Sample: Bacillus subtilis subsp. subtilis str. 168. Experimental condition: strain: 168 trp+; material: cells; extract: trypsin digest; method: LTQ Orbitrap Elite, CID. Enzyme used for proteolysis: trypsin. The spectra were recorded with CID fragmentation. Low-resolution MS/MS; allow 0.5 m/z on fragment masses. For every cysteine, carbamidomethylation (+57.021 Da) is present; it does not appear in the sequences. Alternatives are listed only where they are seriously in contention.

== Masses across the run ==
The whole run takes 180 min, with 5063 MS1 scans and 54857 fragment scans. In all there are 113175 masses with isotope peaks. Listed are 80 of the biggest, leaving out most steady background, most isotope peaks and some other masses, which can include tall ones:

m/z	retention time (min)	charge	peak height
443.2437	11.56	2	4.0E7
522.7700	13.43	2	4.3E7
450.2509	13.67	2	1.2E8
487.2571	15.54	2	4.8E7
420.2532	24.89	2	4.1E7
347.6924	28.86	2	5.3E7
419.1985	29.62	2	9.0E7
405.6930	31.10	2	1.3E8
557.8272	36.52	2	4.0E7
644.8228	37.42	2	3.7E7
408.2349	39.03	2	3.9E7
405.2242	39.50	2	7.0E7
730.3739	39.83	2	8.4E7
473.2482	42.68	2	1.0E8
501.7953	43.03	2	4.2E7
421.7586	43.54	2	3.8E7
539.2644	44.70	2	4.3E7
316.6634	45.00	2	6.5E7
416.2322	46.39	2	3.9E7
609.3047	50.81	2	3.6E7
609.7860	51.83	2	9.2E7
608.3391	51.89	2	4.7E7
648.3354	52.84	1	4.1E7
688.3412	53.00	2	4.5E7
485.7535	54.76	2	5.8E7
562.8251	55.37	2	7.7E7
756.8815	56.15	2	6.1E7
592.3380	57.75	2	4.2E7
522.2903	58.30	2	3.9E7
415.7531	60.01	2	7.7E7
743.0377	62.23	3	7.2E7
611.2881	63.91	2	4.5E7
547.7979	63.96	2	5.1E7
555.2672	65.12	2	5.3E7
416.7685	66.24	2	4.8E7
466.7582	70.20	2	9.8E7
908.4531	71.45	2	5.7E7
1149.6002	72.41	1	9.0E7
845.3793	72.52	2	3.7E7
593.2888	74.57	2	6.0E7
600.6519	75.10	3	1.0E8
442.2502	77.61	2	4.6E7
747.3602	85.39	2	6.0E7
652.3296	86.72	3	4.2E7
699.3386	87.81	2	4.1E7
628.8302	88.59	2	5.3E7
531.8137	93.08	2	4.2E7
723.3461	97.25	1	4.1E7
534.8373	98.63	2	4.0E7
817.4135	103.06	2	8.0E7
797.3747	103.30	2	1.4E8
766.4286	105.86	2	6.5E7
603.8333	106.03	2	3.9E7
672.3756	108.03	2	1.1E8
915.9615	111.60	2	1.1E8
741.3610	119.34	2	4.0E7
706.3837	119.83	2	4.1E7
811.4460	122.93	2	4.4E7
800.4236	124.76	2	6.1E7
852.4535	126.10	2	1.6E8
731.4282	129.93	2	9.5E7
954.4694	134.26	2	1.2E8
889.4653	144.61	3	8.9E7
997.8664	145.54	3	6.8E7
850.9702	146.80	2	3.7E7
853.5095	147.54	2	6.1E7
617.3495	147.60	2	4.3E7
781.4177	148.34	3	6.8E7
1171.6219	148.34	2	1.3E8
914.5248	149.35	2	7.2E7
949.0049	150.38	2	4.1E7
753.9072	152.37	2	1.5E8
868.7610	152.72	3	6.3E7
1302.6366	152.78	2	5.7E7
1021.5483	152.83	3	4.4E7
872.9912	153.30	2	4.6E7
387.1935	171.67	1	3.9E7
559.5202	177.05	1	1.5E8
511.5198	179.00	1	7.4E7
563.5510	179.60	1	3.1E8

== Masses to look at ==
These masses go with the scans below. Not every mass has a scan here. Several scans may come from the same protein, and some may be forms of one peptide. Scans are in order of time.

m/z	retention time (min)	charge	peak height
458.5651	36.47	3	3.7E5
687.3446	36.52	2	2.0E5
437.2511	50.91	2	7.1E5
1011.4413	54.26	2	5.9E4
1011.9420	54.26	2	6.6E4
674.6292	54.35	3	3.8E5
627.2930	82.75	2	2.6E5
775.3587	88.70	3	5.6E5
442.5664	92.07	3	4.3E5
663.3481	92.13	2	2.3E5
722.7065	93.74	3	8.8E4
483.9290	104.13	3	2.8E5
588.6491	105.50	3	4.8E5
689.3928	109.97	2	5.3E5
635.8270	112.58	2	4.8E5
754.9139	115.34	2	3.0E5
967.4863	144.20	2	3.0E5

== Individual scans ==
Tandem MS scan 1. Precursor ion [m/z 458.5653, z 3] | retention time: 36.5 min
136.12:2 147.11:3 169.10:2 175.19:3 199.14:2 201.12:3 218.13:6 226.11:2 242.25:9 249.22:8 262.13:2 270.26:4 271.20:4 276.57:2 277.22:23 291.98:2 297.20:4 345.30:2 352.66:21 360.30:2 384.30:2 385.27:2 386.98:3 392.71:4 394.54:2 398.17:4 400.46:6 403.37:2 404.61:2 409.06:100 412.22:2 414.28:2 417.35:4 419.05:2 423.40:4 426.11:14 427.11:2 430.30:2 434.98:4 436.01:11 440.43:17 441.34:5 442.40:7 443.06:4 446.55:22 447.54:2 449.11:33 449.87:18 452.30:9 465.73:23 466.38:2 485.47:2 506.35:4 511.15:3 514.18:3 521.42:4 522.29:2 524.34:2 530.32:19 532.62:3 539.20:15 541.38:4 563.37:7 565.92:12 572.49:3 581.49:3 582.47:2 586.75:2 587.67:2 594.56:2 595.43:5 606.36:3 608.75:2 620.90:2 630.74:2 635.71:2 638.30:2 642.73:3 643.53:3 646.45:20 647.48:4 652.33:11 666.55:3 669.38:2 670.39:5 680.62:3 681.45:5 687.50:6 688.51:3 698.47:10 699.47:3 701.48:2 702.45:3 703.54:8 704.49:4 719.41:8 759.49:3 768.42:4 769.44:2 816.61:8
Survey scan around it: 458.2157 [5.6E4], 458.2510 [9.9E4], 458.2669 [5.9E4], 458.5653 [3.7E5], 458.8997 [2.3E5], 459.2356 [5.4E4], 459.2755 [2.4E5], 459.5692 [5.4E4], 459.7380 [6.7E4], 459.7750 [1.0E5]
Explained peaks:
175.19	y1 +R
541.38	y5
352.66	y6^2 +Y
409.06	y7^2 +I
465.73	y8^2 +I
530.32	y9^2 +E
565.92	y10^2 +A
670.39	b6
426.11	b4-18
539.20	b5-18
652.33	b6-18
136.12	immonium Y
Peptide call: ENAEIIYGHTAR
Match confidence: 0.99
Could also be: none close

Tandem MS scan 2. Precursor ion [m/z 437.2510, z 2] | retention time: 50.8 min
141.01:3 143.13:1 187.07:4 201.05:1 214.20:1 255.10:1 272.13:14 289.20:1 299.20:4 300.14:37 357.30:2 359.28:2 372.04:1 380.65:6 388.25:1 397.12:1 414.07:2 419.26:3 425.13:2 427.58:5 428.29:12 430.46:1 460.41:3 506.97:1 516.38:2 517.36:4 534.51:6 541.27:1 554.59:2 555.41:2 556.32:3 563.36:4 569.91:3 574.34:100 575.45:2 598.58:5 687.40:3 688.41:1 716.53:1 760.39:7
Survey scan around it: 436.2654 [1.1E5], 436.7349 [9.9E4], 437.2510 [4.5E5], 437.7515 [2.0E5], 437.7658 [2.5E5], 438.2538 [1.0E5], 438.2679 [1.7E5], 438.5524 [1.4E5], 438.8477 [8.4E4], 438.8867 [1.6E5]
Explained peaks:
359.28	y3 +ALR
460.41	y4 +T
517.36	y5 +G
574.34	y6 +G
760.39	y7 +W
380.65	y7^2
300.14	b2 +IW
556.32	y6-18
272.13	a2
428.29	precursor-18^2
575.45	y6 isotope
Peptide call: IWGGTALR
Match confidence: 0.99
Could also be: none close

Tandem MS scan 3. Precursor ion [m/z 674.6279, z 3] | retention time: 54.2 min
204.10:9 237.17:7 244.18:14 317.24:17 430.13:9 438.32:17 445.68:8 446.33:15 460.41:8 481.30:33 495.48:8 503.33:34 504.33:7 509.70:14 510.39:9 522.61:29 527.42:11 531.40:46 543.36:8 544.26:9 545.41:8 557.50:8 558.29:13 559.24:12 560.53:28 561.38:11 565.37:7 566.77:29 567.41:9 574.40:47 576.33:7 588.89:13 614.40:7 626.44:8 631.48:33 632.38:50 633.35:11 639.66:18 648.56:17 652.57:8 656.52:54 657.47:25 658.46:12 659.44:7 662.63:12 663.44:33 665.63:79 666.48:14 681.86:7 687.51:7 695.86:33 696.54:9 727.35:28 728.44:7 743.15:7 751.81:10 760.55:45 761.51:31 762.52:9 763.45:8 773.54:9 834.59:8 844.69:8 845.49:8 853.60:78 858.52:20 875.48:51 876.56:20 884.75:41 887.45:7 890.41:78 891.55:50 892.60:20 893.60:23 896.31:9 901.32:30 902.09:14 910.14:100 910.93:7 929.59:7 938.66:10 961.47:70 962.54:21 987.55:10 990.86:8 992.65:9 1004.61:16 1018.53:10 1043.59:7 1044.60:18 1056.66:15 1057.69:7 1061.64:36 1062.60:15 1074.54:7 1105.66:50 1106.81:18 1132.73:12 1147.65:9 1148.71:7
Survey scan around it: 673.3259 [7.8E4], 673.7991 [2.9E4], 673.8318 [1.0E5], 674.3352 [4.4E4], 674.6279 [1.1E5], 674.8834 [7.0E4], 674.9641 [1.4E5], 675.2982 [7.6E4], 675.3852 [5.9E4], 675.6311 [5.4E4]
Explained peaks:
204.10	y2 +GK
317.24	y3 +L
446.33	y4 +E
503.33	y5 +G
632.38	y6 +E
875.48	y8 +NE
438.32	y8^2
1004.61	y9 +E
1061.64	y10 +G
531.40	y10^2
566.77	y11^2 +A
648.56	y12^2 +Y
893.60	y16^2
237.17	b2 +VH
727.35	b6
890.41	b7 +Y
445.68	b7^2
961.47	b8 +A
481.30	b8^2
1018.53	b9 +G
509.70	b9^2
1147.65	b10 +E
574.40	b10^2
631.48	b11^2 +N
695.86	b12^2 +E
760.55	b13^2 +E
853.60	b15^2 +GE
910.14	b16^2 +L
938.66	b17^2 +G
614.40	y6-18
1043.59	y10-18
565.37	b10-18^2
929.59	b17-18^2
504.33	y5 isotope
633.35	y6 isotope
728.44	b6 isotope
876.56	y8 isotope
891.55	b7 isotope
962.54	b8 isotope
1062.60	y10 isotope
1148.71	b10 isotope
Peptide call: VHPDDYYAGENEEGELGK
Match confidence: 0.99
Could also be: none close

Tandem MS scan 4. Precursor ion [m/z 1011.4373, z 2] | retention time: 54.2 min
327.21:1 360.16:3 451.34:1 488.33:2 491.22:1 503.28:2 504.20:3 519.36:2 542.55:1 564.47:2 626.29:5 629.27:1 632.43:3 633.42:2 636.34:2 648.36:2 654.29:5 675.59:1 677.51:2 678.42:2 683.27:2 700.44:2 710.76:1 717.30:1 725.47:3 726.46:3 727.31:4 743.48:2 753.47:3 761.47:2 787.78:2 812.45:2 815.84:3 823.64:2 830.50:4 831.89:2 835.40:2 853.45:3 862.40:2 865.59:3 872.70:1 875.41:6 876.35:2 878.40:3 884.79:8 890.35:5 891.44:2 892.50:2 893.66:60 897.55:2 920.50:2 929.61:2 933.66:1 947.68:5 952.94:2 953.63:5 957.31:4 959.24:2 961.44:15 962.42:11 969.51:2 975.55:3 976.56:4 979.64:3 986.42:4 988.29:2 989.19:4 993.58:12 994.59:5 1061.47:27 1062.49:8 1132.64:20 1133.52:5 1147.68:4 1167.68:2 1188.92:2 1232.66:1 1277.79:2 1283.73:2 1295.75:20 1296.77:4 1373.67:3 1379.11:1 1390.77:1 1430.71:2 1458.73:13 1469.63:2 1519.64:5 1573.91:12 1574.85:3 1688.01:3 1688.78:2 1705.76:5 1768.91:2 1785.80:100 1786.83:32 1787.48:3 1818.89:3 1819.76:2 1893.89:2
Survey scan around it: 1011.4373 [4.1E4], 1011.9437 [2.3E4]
The same neutral mass as scan 3, in a different charge state and at about the same time. The peaks in common include that scan's b7, b8, b10, y5, y6, y8, y10 and y16^2.
Explained peaks:
503.28	y5
632.43	y6 +E
875.41	y8 +NE
1061.47	y10 +GE
1132.64	y11 +A
1295.75	y12 +Y
1458.73	y13 +Y
1573.91	y14 +D
1785.80	y16 +PD
893.66	y16^2
564.47	b5
727.31	b6 +Y
890.35	b7 +Y
961.44	b8 +A
1147.68	b10 +GE
1519.64	b13 +NEE
1705.76	b15 +GE
1818.89	b16 +L
986.42	y9-18
884.79	y16-18^2
1373.67	b12-17
862.40	a7
633.42	y6 isotope
876.35	y8 isotope
891.44	b7 isotope
962.42	b8 isotope
1062.49	y10 isotope
1133.52	y11 isotope
1296.77	y12 isotope
1574.85	y14 isotope
1786.83	y16 isotope
1819.76	b16 isotope
Peptide call: VHPDDYYAGENEEGELGK
Match confidence: 0.99
Could also be: none close

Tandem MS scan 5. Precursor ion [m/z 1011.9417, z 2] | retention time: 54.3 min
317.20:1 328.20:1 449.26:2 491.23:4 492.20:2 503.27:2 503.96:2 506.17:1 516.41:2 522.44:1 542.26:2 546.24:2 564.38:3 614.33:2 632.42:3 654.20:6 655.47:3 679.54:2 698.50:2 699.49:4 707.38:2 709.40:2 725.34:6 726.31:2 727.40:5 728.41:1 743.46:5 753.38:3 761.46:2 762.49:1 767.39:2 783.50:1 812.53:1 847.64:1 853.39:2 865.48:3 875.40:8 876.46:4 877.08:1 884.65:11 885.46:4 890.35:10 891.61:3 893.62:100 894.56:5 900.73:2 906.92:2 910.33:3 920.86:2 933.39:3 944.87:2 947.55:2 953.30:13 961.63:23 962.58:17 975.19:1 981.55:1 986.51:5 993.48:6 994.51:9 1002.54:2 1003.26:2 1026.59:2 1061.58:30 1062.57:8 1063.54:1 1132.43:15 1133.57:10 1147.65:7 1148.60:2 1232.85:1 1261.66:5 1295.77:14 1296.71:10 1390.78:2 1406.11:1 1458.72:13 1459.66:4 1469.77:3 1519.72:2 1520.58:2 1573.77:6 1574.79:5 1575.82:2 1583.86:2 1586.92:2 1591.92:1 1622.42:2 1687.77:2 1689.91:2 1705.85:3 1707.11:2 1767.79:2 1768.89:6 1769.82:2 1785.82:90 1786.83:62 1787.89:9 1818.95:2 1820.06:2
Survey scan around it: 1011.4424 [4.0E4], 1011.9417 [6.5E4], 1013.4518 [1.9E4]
Explained peaks:
503.27	y5
632.42	y6 +E
761.46	y7 +E
875.40	y8 +N
1061.58	y10 +GE
1132.43	y11 +A
1295.77	y12 +Y
1458.72	y13 +Y
1573.77	y14 +D
1785.82	y16 +PD
893.62	y16^2
449.26	b4
564.38	b5 +D
727.40	b6 +Y
890.35	b7 +Y
961.63	b8 +A
1147.65	b10 +GE
1261.66	b11 +N
1519.72	b13 +EE
1705.85	b15 +GE
743.46	y7-18
986.51	y9-18
1767.79	y16-18
1768.89	y16-17
884.65	y16-18^2
953.30	y17-18^2
709.40	b6-18
699.49	a6
933.39	a8
1002.54	precursor-18^2
728.41	b6 isotope
762.49	y7 isotope
876.46	y8 isotope
962.58	b8 isotope
1062.57	y10 isotope
1133.57	y11 isotope
1148.60	b10 isotope
1296.71	y12 isotope
1459.66	y13 isotope
1520.58	b13 isotope
1574.79	y14 isotope
1769.82	y16-17 isotope
1786.83	y16 isotope
Peptide call: VHPDDYYAGENEEGELGK selected as M+1
Match confidence: 0.99
Could also be: none close

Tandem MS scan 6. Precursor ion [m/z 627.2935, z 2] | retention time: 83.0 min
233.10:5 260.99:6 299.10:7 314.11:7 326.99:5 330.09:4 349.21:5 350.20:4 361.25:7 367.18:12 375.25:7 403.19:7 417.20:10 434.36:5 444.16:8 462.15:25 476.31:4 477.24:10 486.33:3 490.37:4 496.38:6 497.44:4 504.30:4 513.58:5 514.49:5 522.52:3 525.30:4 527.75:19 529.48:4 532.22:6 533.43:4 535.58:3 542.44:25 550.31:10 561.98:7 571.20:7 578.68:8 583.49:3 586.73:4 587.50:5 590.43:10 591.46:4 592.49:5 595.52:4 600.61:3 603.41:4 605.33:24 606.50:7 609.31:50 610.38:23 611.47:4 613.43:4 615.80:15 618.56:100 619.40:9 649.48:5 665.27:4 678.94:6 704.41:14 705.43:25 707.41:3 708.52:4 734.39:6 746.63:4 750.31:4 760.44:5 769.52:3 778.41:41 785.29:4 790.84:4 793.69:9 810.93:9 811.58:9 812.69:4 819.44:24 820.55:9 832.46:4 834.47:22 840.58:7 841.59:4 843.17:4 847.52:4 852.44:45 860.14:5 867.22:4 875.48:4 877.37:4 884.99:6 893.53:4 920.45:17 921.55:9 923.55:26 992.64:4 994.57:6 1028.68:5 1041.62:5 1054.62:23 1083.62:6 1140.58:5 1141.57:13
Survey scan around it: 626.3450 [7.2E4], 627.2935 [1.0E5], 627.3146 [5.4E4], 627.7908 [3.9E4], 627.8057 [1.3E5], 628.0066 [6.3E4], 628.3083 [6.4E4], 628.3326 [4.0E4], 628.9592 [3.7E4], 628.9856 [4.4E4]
Explained peaks:
361.25	y2 +WR
490.37	y3 +E
605.33	y4 +D
704.41	y5 +V
819.44	y6 +D
920.45	y7 +T
1083.62	y8 +Y
542.44	y8^2
1140.58	y9 +G
550.31	b5
649.48	b6 +V
893.53	b8 +DE
417.20	b4-18
532.22	b5-18
875.48	b8-18
618.56	precursor-18^2
606.50	y4 isotope
820.55	y6 isotope
921.55	y7 isotope
Peptide call: LGYTDVDEWR
Match confidence: 0.99
Could also be: none close

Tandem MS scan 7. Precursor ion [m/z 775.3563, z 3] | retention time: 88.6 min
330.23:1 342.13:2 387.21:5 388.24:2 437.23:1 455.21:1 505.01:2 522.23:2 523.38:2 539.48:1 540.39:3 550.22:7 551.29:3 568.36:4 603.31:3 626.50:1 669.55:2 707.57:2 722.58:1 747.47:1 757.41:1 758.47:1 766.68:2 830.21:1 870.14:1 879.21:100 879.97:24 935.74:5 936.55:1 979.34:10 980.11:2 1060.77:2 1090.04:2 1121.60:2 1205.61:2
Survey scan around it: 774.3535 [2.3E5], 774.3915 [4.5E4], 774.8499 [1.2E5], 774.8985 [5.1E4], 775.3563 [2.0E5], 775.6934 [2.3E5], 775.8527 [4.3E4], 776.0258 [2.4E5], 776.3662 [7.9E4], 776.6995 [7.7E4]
Explained peaks:
879.21	y16^2
935.74	y17^2 +I
979.34	y18^2 +S
707.57	y19^3 +Y
568.36	b5
550.22	b5-18
540.39	a5
551.29	b5-18 isotope
Peptide call: FGYSIPSESTGECWAISAHPK
Match confidence: 0.90
Could also be: none close

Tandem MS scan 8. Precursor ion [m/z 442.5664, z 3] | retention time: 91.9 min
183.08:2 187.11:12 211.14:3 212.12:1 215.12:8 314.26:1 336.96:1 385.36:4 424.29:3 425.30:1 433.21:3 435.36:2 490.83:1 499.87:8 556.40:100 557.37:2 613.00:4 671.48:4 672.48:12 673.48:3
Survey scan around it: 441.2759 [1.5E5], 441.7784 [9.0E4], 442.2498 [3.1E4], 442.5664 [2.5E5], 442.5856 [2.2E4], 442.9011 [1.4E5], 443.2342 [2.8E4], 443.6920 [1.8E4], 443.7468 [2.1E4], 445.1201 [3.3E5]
Explained peaks:
499.87	y7^2
556.40	y8^2 +I
613.00	y9^2 +L
215.12	b2 +TL
424.29	y3-17
187.11	a2
Peptide call: TLIELWEEHR
Match confidence: 0.90
Could also be: none close

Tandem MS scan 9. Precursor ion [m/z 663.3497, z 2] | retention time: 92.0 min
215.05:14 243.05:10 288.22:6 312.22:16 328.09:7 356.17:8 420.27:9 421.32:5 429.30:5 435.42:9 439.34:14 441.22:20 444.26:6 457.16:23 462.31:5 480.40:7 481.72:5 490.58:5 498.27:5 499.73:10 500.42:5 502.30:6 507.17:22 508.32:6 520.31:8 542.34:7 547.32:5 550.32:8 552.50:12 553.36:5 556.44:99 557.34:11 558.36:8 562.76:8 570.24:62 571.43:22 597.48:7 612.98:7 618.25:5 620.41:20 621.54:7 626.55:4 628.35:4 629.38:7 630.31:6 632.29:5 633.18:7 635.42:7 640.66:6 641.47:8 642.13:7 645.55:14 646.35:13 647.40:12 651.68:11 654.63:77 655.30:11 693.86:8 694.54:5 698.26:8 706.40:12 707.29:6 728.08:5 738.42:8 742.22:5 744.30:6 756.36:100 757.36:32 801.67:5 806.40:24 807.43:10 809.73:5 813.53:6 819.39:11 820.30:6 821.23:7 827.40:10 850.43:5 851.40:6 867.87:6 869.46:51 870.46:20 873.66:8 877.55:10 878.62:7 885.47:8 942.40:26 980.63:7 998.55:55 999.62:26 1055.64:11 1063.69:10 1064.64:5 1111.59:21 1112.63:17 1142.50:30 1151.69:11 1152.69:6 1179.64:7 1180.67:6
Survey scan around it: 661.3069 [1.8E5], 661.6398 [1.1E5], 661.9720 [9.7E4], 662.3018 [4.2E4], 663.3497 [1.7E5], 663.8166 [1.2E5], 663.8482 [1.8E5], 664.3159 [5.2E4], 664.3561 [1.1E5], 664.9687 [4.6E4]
The same neutral mass as scan 8, at another charge and at about the same time. Shared peaks include that scan's b2, y7^2 and y8^2.
Explained peaks:
312.22	y2 +HR
441.22	y3 +E
570.24	y4 +E
756.36	y5 +W
869.46	y6 +L
435.42	y6^2
998.55	y7 +E
499.73	y7^2
1111.59	y8 +I
556.44	y8^2
215.05	b2 +TL
457.16	b4 +IE
885.47	b7 +LWE
1151.69	b9 +EH
851.40	y6-18
439.34	b4-18
738.42	b6-18
429.30	a4
542.34	a5
654.63	precursor-18^2
571.43	y4 isotope
757.36	y5 isotope
870.46	y6 isotope
999.62	y7 isotope
1112.63	y8 isotope
1152.69	b9 isotope
Peptide call: TLIELWEEHR
Match confidence: 0.90
Could also be: none close

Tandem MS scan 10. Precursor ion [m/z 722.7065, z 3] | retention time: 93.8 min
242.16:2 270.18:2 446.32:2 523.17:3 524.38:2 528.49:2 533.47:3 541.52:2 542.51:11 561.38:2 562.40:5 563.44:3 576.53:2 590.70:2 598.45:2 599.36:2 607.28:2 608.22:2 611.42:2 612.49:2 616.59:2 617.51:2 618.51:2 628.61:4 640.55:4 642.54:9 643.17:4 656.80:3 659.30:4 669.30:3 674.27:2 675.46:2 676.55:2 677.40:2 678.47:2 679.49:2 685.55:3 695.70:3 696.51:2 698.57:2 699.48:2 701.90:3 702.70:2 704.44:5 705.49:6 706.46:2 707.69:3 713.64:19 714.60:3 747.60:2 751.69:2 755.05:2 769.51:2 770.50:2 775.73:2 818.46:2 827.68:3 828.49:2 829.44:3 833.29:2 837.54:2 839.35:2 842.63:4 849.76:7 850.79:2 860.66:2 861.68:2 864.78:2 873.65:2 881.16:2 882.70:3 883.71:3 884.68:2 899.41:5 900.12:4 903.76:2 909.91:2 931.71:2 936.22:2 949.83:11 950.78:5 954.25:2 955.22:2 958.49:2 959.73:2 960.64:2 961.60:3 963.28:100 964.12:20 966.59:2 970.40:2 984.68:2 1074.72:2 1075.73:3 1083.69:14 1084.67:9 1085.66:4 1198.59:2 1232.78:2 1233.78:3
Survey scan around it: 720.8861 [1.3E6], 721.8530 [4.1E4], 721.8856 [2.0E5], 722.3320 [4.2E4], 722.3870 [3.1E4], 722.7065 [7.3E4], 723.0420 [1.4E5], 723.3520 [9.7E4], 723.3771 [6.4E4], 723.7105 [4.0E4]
Explained peaks:
842.63	y7
963.28	y17^2
642.54	y17^3
242.16	b2 +IK
713.64	b13^2
611.42	y5-17
640.55	b6-18
542.51	y10^2 or b9^2
1083.69	y10 or b9
Peptide call: IKPGDFYYVPSGTLHALCK
Match confidence: 0.90
Could also be: none close

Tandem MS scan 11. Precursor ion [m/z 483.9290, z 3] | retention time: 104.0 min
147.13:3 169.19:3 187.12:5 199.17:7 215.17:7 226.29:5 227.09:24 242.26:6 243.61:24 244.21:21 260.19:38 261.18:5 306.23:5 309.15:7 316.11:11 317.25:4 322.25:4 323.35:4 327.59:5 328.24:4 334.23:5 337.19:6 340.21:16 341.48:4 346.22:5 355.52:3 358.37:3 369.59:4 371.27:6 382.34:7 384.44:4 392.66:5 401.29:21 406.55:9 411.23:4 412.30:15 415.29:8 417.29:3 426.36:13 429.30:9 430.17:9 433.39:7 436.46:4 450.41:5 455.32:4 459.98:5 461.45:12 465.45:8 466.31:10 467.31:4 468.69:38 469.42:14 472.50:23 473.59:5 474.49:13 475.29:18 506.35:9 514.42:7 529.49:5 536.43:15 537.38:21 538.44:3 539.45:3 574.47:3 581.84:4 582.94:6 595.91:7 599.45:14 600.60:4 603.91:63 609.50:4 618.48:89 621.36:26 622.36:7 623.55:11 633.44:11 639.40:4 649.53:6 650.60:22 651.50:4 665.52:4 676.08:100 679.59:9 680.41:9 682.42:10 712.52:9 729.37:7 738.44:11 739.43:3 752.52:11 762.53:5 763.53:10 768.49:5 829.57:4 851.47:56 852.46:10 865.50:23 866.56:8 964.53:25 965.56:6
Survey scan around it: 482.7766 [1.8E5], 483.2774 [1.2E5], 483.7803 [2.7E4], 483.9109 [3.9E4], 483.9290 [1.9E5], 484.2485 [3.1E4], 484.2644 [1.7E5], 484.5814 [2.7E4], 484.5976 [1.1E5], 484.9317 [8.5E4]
Explained peaks:
147.13	y1 +K
260.19	y2 +I
599.45	y5 +IPE
712.52	y6 +L
514.42	y8^2 +WE
582.94	y9^2 +H
618.48	y10^2 +A
676.08	y11^2 +D
215.17	b2 +VD
738.44	b6
851.47	b7 +L
426.36	b7^2
964.53	b8 +I
187.12	a2
600.60	y5 isotope
739.43	b6 isotope
852.46	b7 isotope
965.56	b8 isotope
Peptide call: VDAHWELIPEIK
Match confidence: 0.99
Could also be: none close

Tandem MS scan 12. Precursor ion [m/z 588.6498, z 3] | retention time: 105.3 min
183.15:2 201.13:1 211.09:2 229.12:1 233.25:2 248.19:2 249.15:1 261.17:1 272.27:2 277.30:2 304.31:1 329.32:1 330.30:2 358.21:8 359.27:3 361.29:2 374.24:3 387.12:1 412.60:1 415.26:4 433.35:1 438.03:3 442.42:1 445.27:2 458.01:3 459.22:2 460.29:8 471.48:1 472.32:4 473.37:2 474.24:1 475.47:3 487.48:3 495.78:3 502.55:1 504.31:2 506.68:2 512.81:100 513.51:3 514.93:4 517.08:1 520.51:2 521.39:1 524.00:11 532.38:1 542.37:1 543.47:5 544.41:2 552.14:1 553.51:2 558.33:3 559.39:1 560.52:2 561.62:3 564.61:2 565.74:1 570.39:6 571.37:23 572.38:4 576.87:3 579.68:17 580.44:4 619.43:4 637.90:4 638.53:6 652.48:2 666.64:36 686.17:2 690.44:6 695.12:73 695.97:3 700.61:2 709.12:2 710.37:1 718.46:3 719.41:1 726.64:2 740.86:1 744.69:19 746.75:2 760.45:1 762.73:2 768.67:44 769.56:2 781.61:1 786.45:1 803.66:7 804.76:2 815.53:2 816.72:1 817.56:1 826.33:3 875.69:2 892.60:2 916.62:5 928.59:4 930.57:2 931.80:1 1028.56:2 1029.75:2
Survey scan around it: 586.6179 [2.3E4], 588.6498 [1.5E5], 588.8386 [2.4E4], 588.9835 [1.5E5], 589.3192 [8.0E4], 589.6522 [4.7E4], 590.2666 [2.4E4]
Explained peaks:
248.19	y2 +TK
361.29	y3 +L
571.37	y5 +PL
637.90	y11^2
666.64	y12^2 +G
695.12	y13^2 +G
768.67	y14^2 +F
512.81	y14^3
358.21	b3-18
415.26	b4-18
524.00	y9^2 or b10^2
579.68	y10-18^2 or y10-17^2
359.27	b3-18 isotope
572.38	y5 isotope
Peptide call: EVFGGVEGDRFPLLTK
Match confidence: 0.99
Could also be: none close

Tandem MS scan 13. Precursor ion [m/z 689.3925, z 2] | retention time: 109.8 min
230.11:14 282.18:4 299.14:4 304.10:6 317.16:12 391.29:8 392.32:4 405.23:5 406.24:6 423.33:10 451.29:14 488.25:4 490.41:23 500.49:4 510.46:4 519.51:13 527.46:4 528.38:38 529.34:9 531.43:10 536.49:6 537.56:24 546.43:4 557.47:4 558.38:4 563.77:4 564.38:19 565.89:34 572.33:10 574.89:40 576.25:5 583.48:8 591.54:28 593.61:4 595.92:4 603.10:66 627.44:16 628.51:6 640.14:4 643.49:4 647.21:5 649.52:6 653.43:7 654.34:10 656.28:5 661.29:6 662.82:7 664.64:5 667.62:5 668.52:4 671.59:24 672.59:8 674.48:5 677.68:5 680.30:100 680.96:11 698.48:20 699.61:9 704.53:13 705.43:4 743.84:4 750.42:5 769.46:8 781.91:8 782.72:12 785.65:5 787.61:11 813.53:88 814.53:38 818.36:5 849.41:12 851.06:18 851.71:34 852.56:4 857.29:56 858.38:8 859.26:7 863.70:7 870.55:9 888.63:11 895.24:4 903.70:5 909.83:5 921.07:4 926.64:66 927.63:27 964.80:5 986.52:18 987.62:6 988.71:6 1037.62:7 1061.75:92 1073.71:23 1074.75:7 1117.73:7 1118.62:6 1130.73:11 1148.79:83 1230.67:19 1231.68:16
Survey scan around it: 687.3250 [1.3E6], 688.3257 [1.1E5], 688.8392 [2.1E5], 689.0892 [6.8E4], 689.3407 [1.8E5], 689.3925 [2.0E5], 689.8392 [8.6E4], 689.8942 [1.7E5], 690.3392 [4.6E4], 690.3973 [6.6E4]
Explained peaks:
490.41	y4
591.54	y5 +T
704.53	y6 +L
851.71	y7 +F
964.80	y8 +I
1061.75	y9 +P
531.43	y9^2
1148.79	y10 +S
574.89	y10^2
230.11	b2 +TQ
317.16	b3 +S
527.46	b5 +PI
674.48	b6 +F
787.61	b7 +L
888.63	b8 +T
1130.73	y10-18
299.14	b3-18
510.46	b5-17
769.46	b7-18
870.55	b8-18
680.30	precursor-18^2
705.43	y6 isotope
852.56	y7 isotope
Peptide call: TQSPIFLTPVFK
Match confidence: 0.99
Could also be: none close

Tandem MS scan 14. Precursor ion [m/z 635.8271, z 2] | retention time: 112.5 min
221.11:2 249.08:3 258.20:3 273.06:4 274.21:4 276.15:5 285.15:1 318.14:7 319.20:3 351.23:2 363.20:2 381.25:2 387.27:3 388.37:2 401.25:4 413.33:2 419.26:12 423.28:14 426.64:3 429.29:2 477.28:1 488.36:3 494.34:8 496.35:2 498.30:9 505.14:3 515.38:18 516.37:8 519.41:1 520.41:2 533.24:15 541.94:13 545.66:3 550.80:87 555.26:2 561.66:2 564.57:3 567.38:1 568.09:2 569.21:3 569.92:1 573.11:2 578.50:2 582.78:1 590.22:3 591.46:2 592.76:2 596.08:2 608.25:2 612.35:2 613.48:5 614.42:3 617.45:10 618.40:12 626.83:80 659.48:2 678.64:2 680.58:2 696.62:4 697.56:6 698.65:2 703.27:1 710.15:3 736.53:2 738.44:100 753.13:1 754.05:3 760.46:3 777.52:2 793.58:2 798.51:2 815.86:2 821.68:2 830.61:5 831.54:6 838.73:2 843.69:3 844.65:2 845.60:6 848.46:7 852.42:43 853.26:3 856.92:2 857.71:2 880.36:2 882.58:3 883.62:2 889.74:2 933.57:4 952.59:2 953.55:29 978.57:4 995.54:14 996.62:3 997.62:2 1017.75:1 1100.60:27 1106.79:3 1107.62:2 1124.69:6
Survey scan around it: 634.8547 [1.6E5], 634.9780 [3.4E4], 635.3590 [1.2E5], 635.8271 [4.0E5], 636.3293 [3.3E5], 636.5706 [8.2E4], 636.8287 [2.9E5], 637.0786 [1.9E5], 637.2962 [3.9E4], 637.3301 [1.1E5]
Explained peaks:
276.15	y2 +EK
423.28	y3 +F
494.34	y4 +A
738.44	y6 +PF
852.42	y7 +N
953.55	y8 +T
1100.60	y9 +F
550.80	y9^2
318.14	b3 +GIF
419.26	b4 +T
533.24	b5 +N
777.52	b7 +PF
848.46	b8 +A
995.54	b9 +F
1124.69	b10 +E
258.20	y2-18
541.94	y9-18^2
401.25	b4-18
515.38	b5-18
612.35	b6-18
760.46	b7-17
831.54	b8-17
978.57	b9-17
626.83	precursor-18^2
853.26	y7 isotope
996.62	b9 isotope
Peptide call: GIFTNPFAFEK
Match confidence: 0.99
Could also be: none close

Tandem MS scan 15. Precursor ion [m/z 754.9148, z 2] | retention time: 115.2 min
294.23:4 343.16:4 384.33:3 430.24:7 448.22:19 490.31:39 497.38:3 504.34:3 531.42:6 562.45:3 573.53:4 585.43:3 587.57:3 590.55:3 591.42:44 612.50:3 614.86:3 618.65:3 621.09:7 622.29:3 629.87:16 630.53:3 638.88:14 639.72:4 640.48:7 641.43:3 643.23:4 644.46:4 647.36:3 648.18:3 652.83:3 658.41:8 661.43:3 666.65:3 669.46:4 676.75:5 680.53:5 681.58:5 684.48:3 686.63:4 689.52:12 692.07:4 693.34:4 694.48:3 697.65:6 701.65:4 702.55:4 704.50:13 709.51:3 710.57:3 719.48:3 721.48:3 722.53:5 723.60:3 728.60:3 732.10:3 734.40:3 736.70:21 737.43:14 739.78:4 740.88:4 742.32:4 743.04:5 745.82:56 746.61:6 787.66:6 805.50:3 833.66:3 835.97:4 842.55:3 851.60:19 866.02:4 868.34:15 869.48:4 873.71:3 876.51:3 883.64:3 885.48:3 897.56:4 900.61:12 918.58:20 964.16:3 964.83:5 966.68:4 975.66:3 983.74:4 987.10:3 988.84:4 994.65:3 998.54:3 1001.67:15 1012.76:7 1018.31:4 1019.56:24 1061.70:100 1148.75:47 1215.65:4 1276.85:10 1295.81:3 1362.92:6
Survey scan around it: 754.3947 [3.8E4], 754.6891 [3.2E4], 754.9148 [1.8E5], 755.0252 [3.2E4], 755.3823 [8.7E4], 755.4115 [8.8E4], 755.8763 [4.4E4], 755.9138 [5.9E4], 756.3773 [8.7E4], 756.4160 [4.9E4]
Relative to scan 13, this peptide measures about 131.04 Da heavier. Shared peaks include scan 13's y4, y5, y6, y7, y9 and y10. Shifted by that mass: scan 13's b3 to 448.22 (b4 here), b5 to 658.41 (b6 here), b6 to 805.50 (b7 here), b7 to 918.58 (b8 here), b8 to 1019.56 (b9 here).
Explained peaks:
294.23	y2 +FK
490.31	y4 +PV
591.42	y5 +T
704.50	y6 +L
851.60	y7 +F
1061.70	y9 +PI
1148.75	y10 +S
1276.85	y11 +Q
638.88	y11^2
689.52	y12^2 +T
448.22	b4
658.41	b6 +PI
805.50	b7 +F
918.58	b8 +L
1019.56	b9 +T
1215.65	b11 +PV
1362.92	b12 +F
629.87	y11-18^2
343.16	b3-18
430.24	b4-18
900.61	b8-18
1001.67	b9-18
745.82	precursor-18^2
Peptide call: MTQSPIFLTPVFK
Match confidence: 0.99
Could also be: none close

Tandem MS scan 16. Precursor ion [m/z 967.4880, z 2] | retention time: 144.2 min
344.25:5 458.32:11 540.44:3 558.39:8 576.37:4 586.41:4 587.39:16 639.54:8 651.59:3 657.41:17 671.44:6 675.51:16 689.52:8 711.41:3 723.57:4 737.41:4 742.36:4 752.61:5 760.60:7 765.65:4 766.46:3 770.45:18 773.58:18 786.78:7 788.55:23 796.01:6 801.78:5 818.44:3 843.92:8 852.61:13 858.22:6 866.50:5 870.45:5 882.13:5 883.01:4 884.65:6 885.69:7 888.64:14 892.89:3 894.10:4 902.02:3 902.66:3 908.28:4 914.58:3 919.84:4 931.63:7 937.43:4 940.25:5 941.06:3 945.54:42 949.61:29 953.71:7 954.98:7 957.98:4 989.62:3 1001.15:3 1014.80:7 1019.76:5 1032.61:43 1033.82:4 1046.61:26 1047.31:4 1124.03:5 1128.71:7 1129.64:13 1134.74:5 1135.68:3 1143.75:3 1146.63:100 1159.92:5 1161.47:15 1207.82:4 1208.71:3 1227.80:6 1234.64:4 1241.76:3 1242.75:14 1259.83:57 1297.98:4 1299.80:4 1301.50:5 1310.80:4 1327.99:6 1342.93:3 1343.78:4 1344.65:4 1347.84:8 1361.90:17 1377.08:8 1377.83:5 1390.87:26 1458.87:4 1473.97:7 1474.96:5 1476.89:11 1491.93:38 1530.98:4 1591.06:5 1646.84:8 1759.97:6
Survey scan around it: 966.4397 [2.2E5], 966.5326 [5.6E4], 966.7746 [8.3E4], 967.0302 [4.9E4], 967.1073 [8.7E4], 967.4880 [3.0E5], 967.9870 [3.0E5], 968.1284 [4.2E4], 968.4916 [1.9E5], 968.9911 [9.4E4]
Explained peaks:
458.32	y4
587.39	y5 +E
773.58	y6 +W
888.64	y7 +D
945.54	y8 +G
1032.61	y9 +S
1146.63	y10 +N
1259.83	y11 +I
1390.87	y12 +M
1491.93	y13 +T
1591.06	y14 +V
852.61	y15^2 +L
344.25	b3 +TEL
675.51	b6 +VTM
788.55	b7 +I
902.66	b8 +N
989.62	b9 +S
1046.61	b10 +G
1161.47	b11 +D
1347.84	b12 +W
1476.89	b13 +E
1646.84	b15 +GL
1759.97	b16 +L
1128.71	y10-18
1129.64	y10-17
1241.76	y11-18
1242.75	y11-17
1473.97	y13-18
657.41	b6-18
770.45	b7-18
884.65	b8-18
885.69	b8-17
1143.75	b11-18
1458.87	b13-18
760.60	a7
Peptide call: TELVTMINSGDWEGLLR
Match confidence: 0.99
Could also be: none close

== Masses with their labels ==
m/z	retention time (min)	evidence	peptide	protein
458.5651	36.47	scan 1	ENAEIIYGHTAR	yvyI
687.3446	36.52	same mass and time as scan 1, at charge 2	ENAEIIYGHTAR	yvyI
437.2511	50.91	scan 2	IWGGTALR	yvyI
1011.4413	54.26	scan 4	VHPDDYYAGENEEGELGK	yvyI
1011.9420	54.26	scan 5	VHPDDYYAGENEEGELGK selected as M+1	yvyI
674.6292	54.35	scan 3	VHPDDYYAGENEEGELGK	yvyI
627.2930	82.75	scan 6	LGYTDVDEWR	dus2
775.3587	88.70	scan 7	FGYSIPSESTGECWAISAHPK	yvyI
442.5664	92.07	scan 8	TLIELWEEHR	yvyI
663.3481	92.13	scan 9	TLIELWEEHR	yvyI
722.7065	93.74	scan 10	IKPGDFYYVPSGTLHALCK	yvyI
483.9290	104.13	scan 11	VDAHWELIPEIK	dus2
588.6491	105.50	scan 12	EVFGGVEGDRFPLLTK	yvyI
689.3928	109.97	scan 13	TQSPIFLTPVFK	yvyI
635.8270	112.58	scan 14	GIFTNPFAFEK	dus2
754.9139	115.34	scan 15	MTQSPIFLTPVFK	yvyI
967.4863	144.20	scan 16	TELVTMINSGDWEGLLR	yvyI

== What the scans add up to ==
- Scans 1, 2, 3, 4, 5, 7, 8, 9, 10, 12, 13, 15 and 16: 10 peptides of Putative mannose-6-phosphate isomerase YvyI (yvyI, P39841). These scans cover residues 1-13, 16-23, 26-46, 60-85, 97-114, 125-136, 139-155 and 159-177 of its 316 residues.
- Scans 6, 11 and 14: 3 peptides of Probable tRNA-dihydrouridine synthase 2 (dus2, O31546). These scans cover residues 146-155, 182-193 and 234-244 of its 325 residues.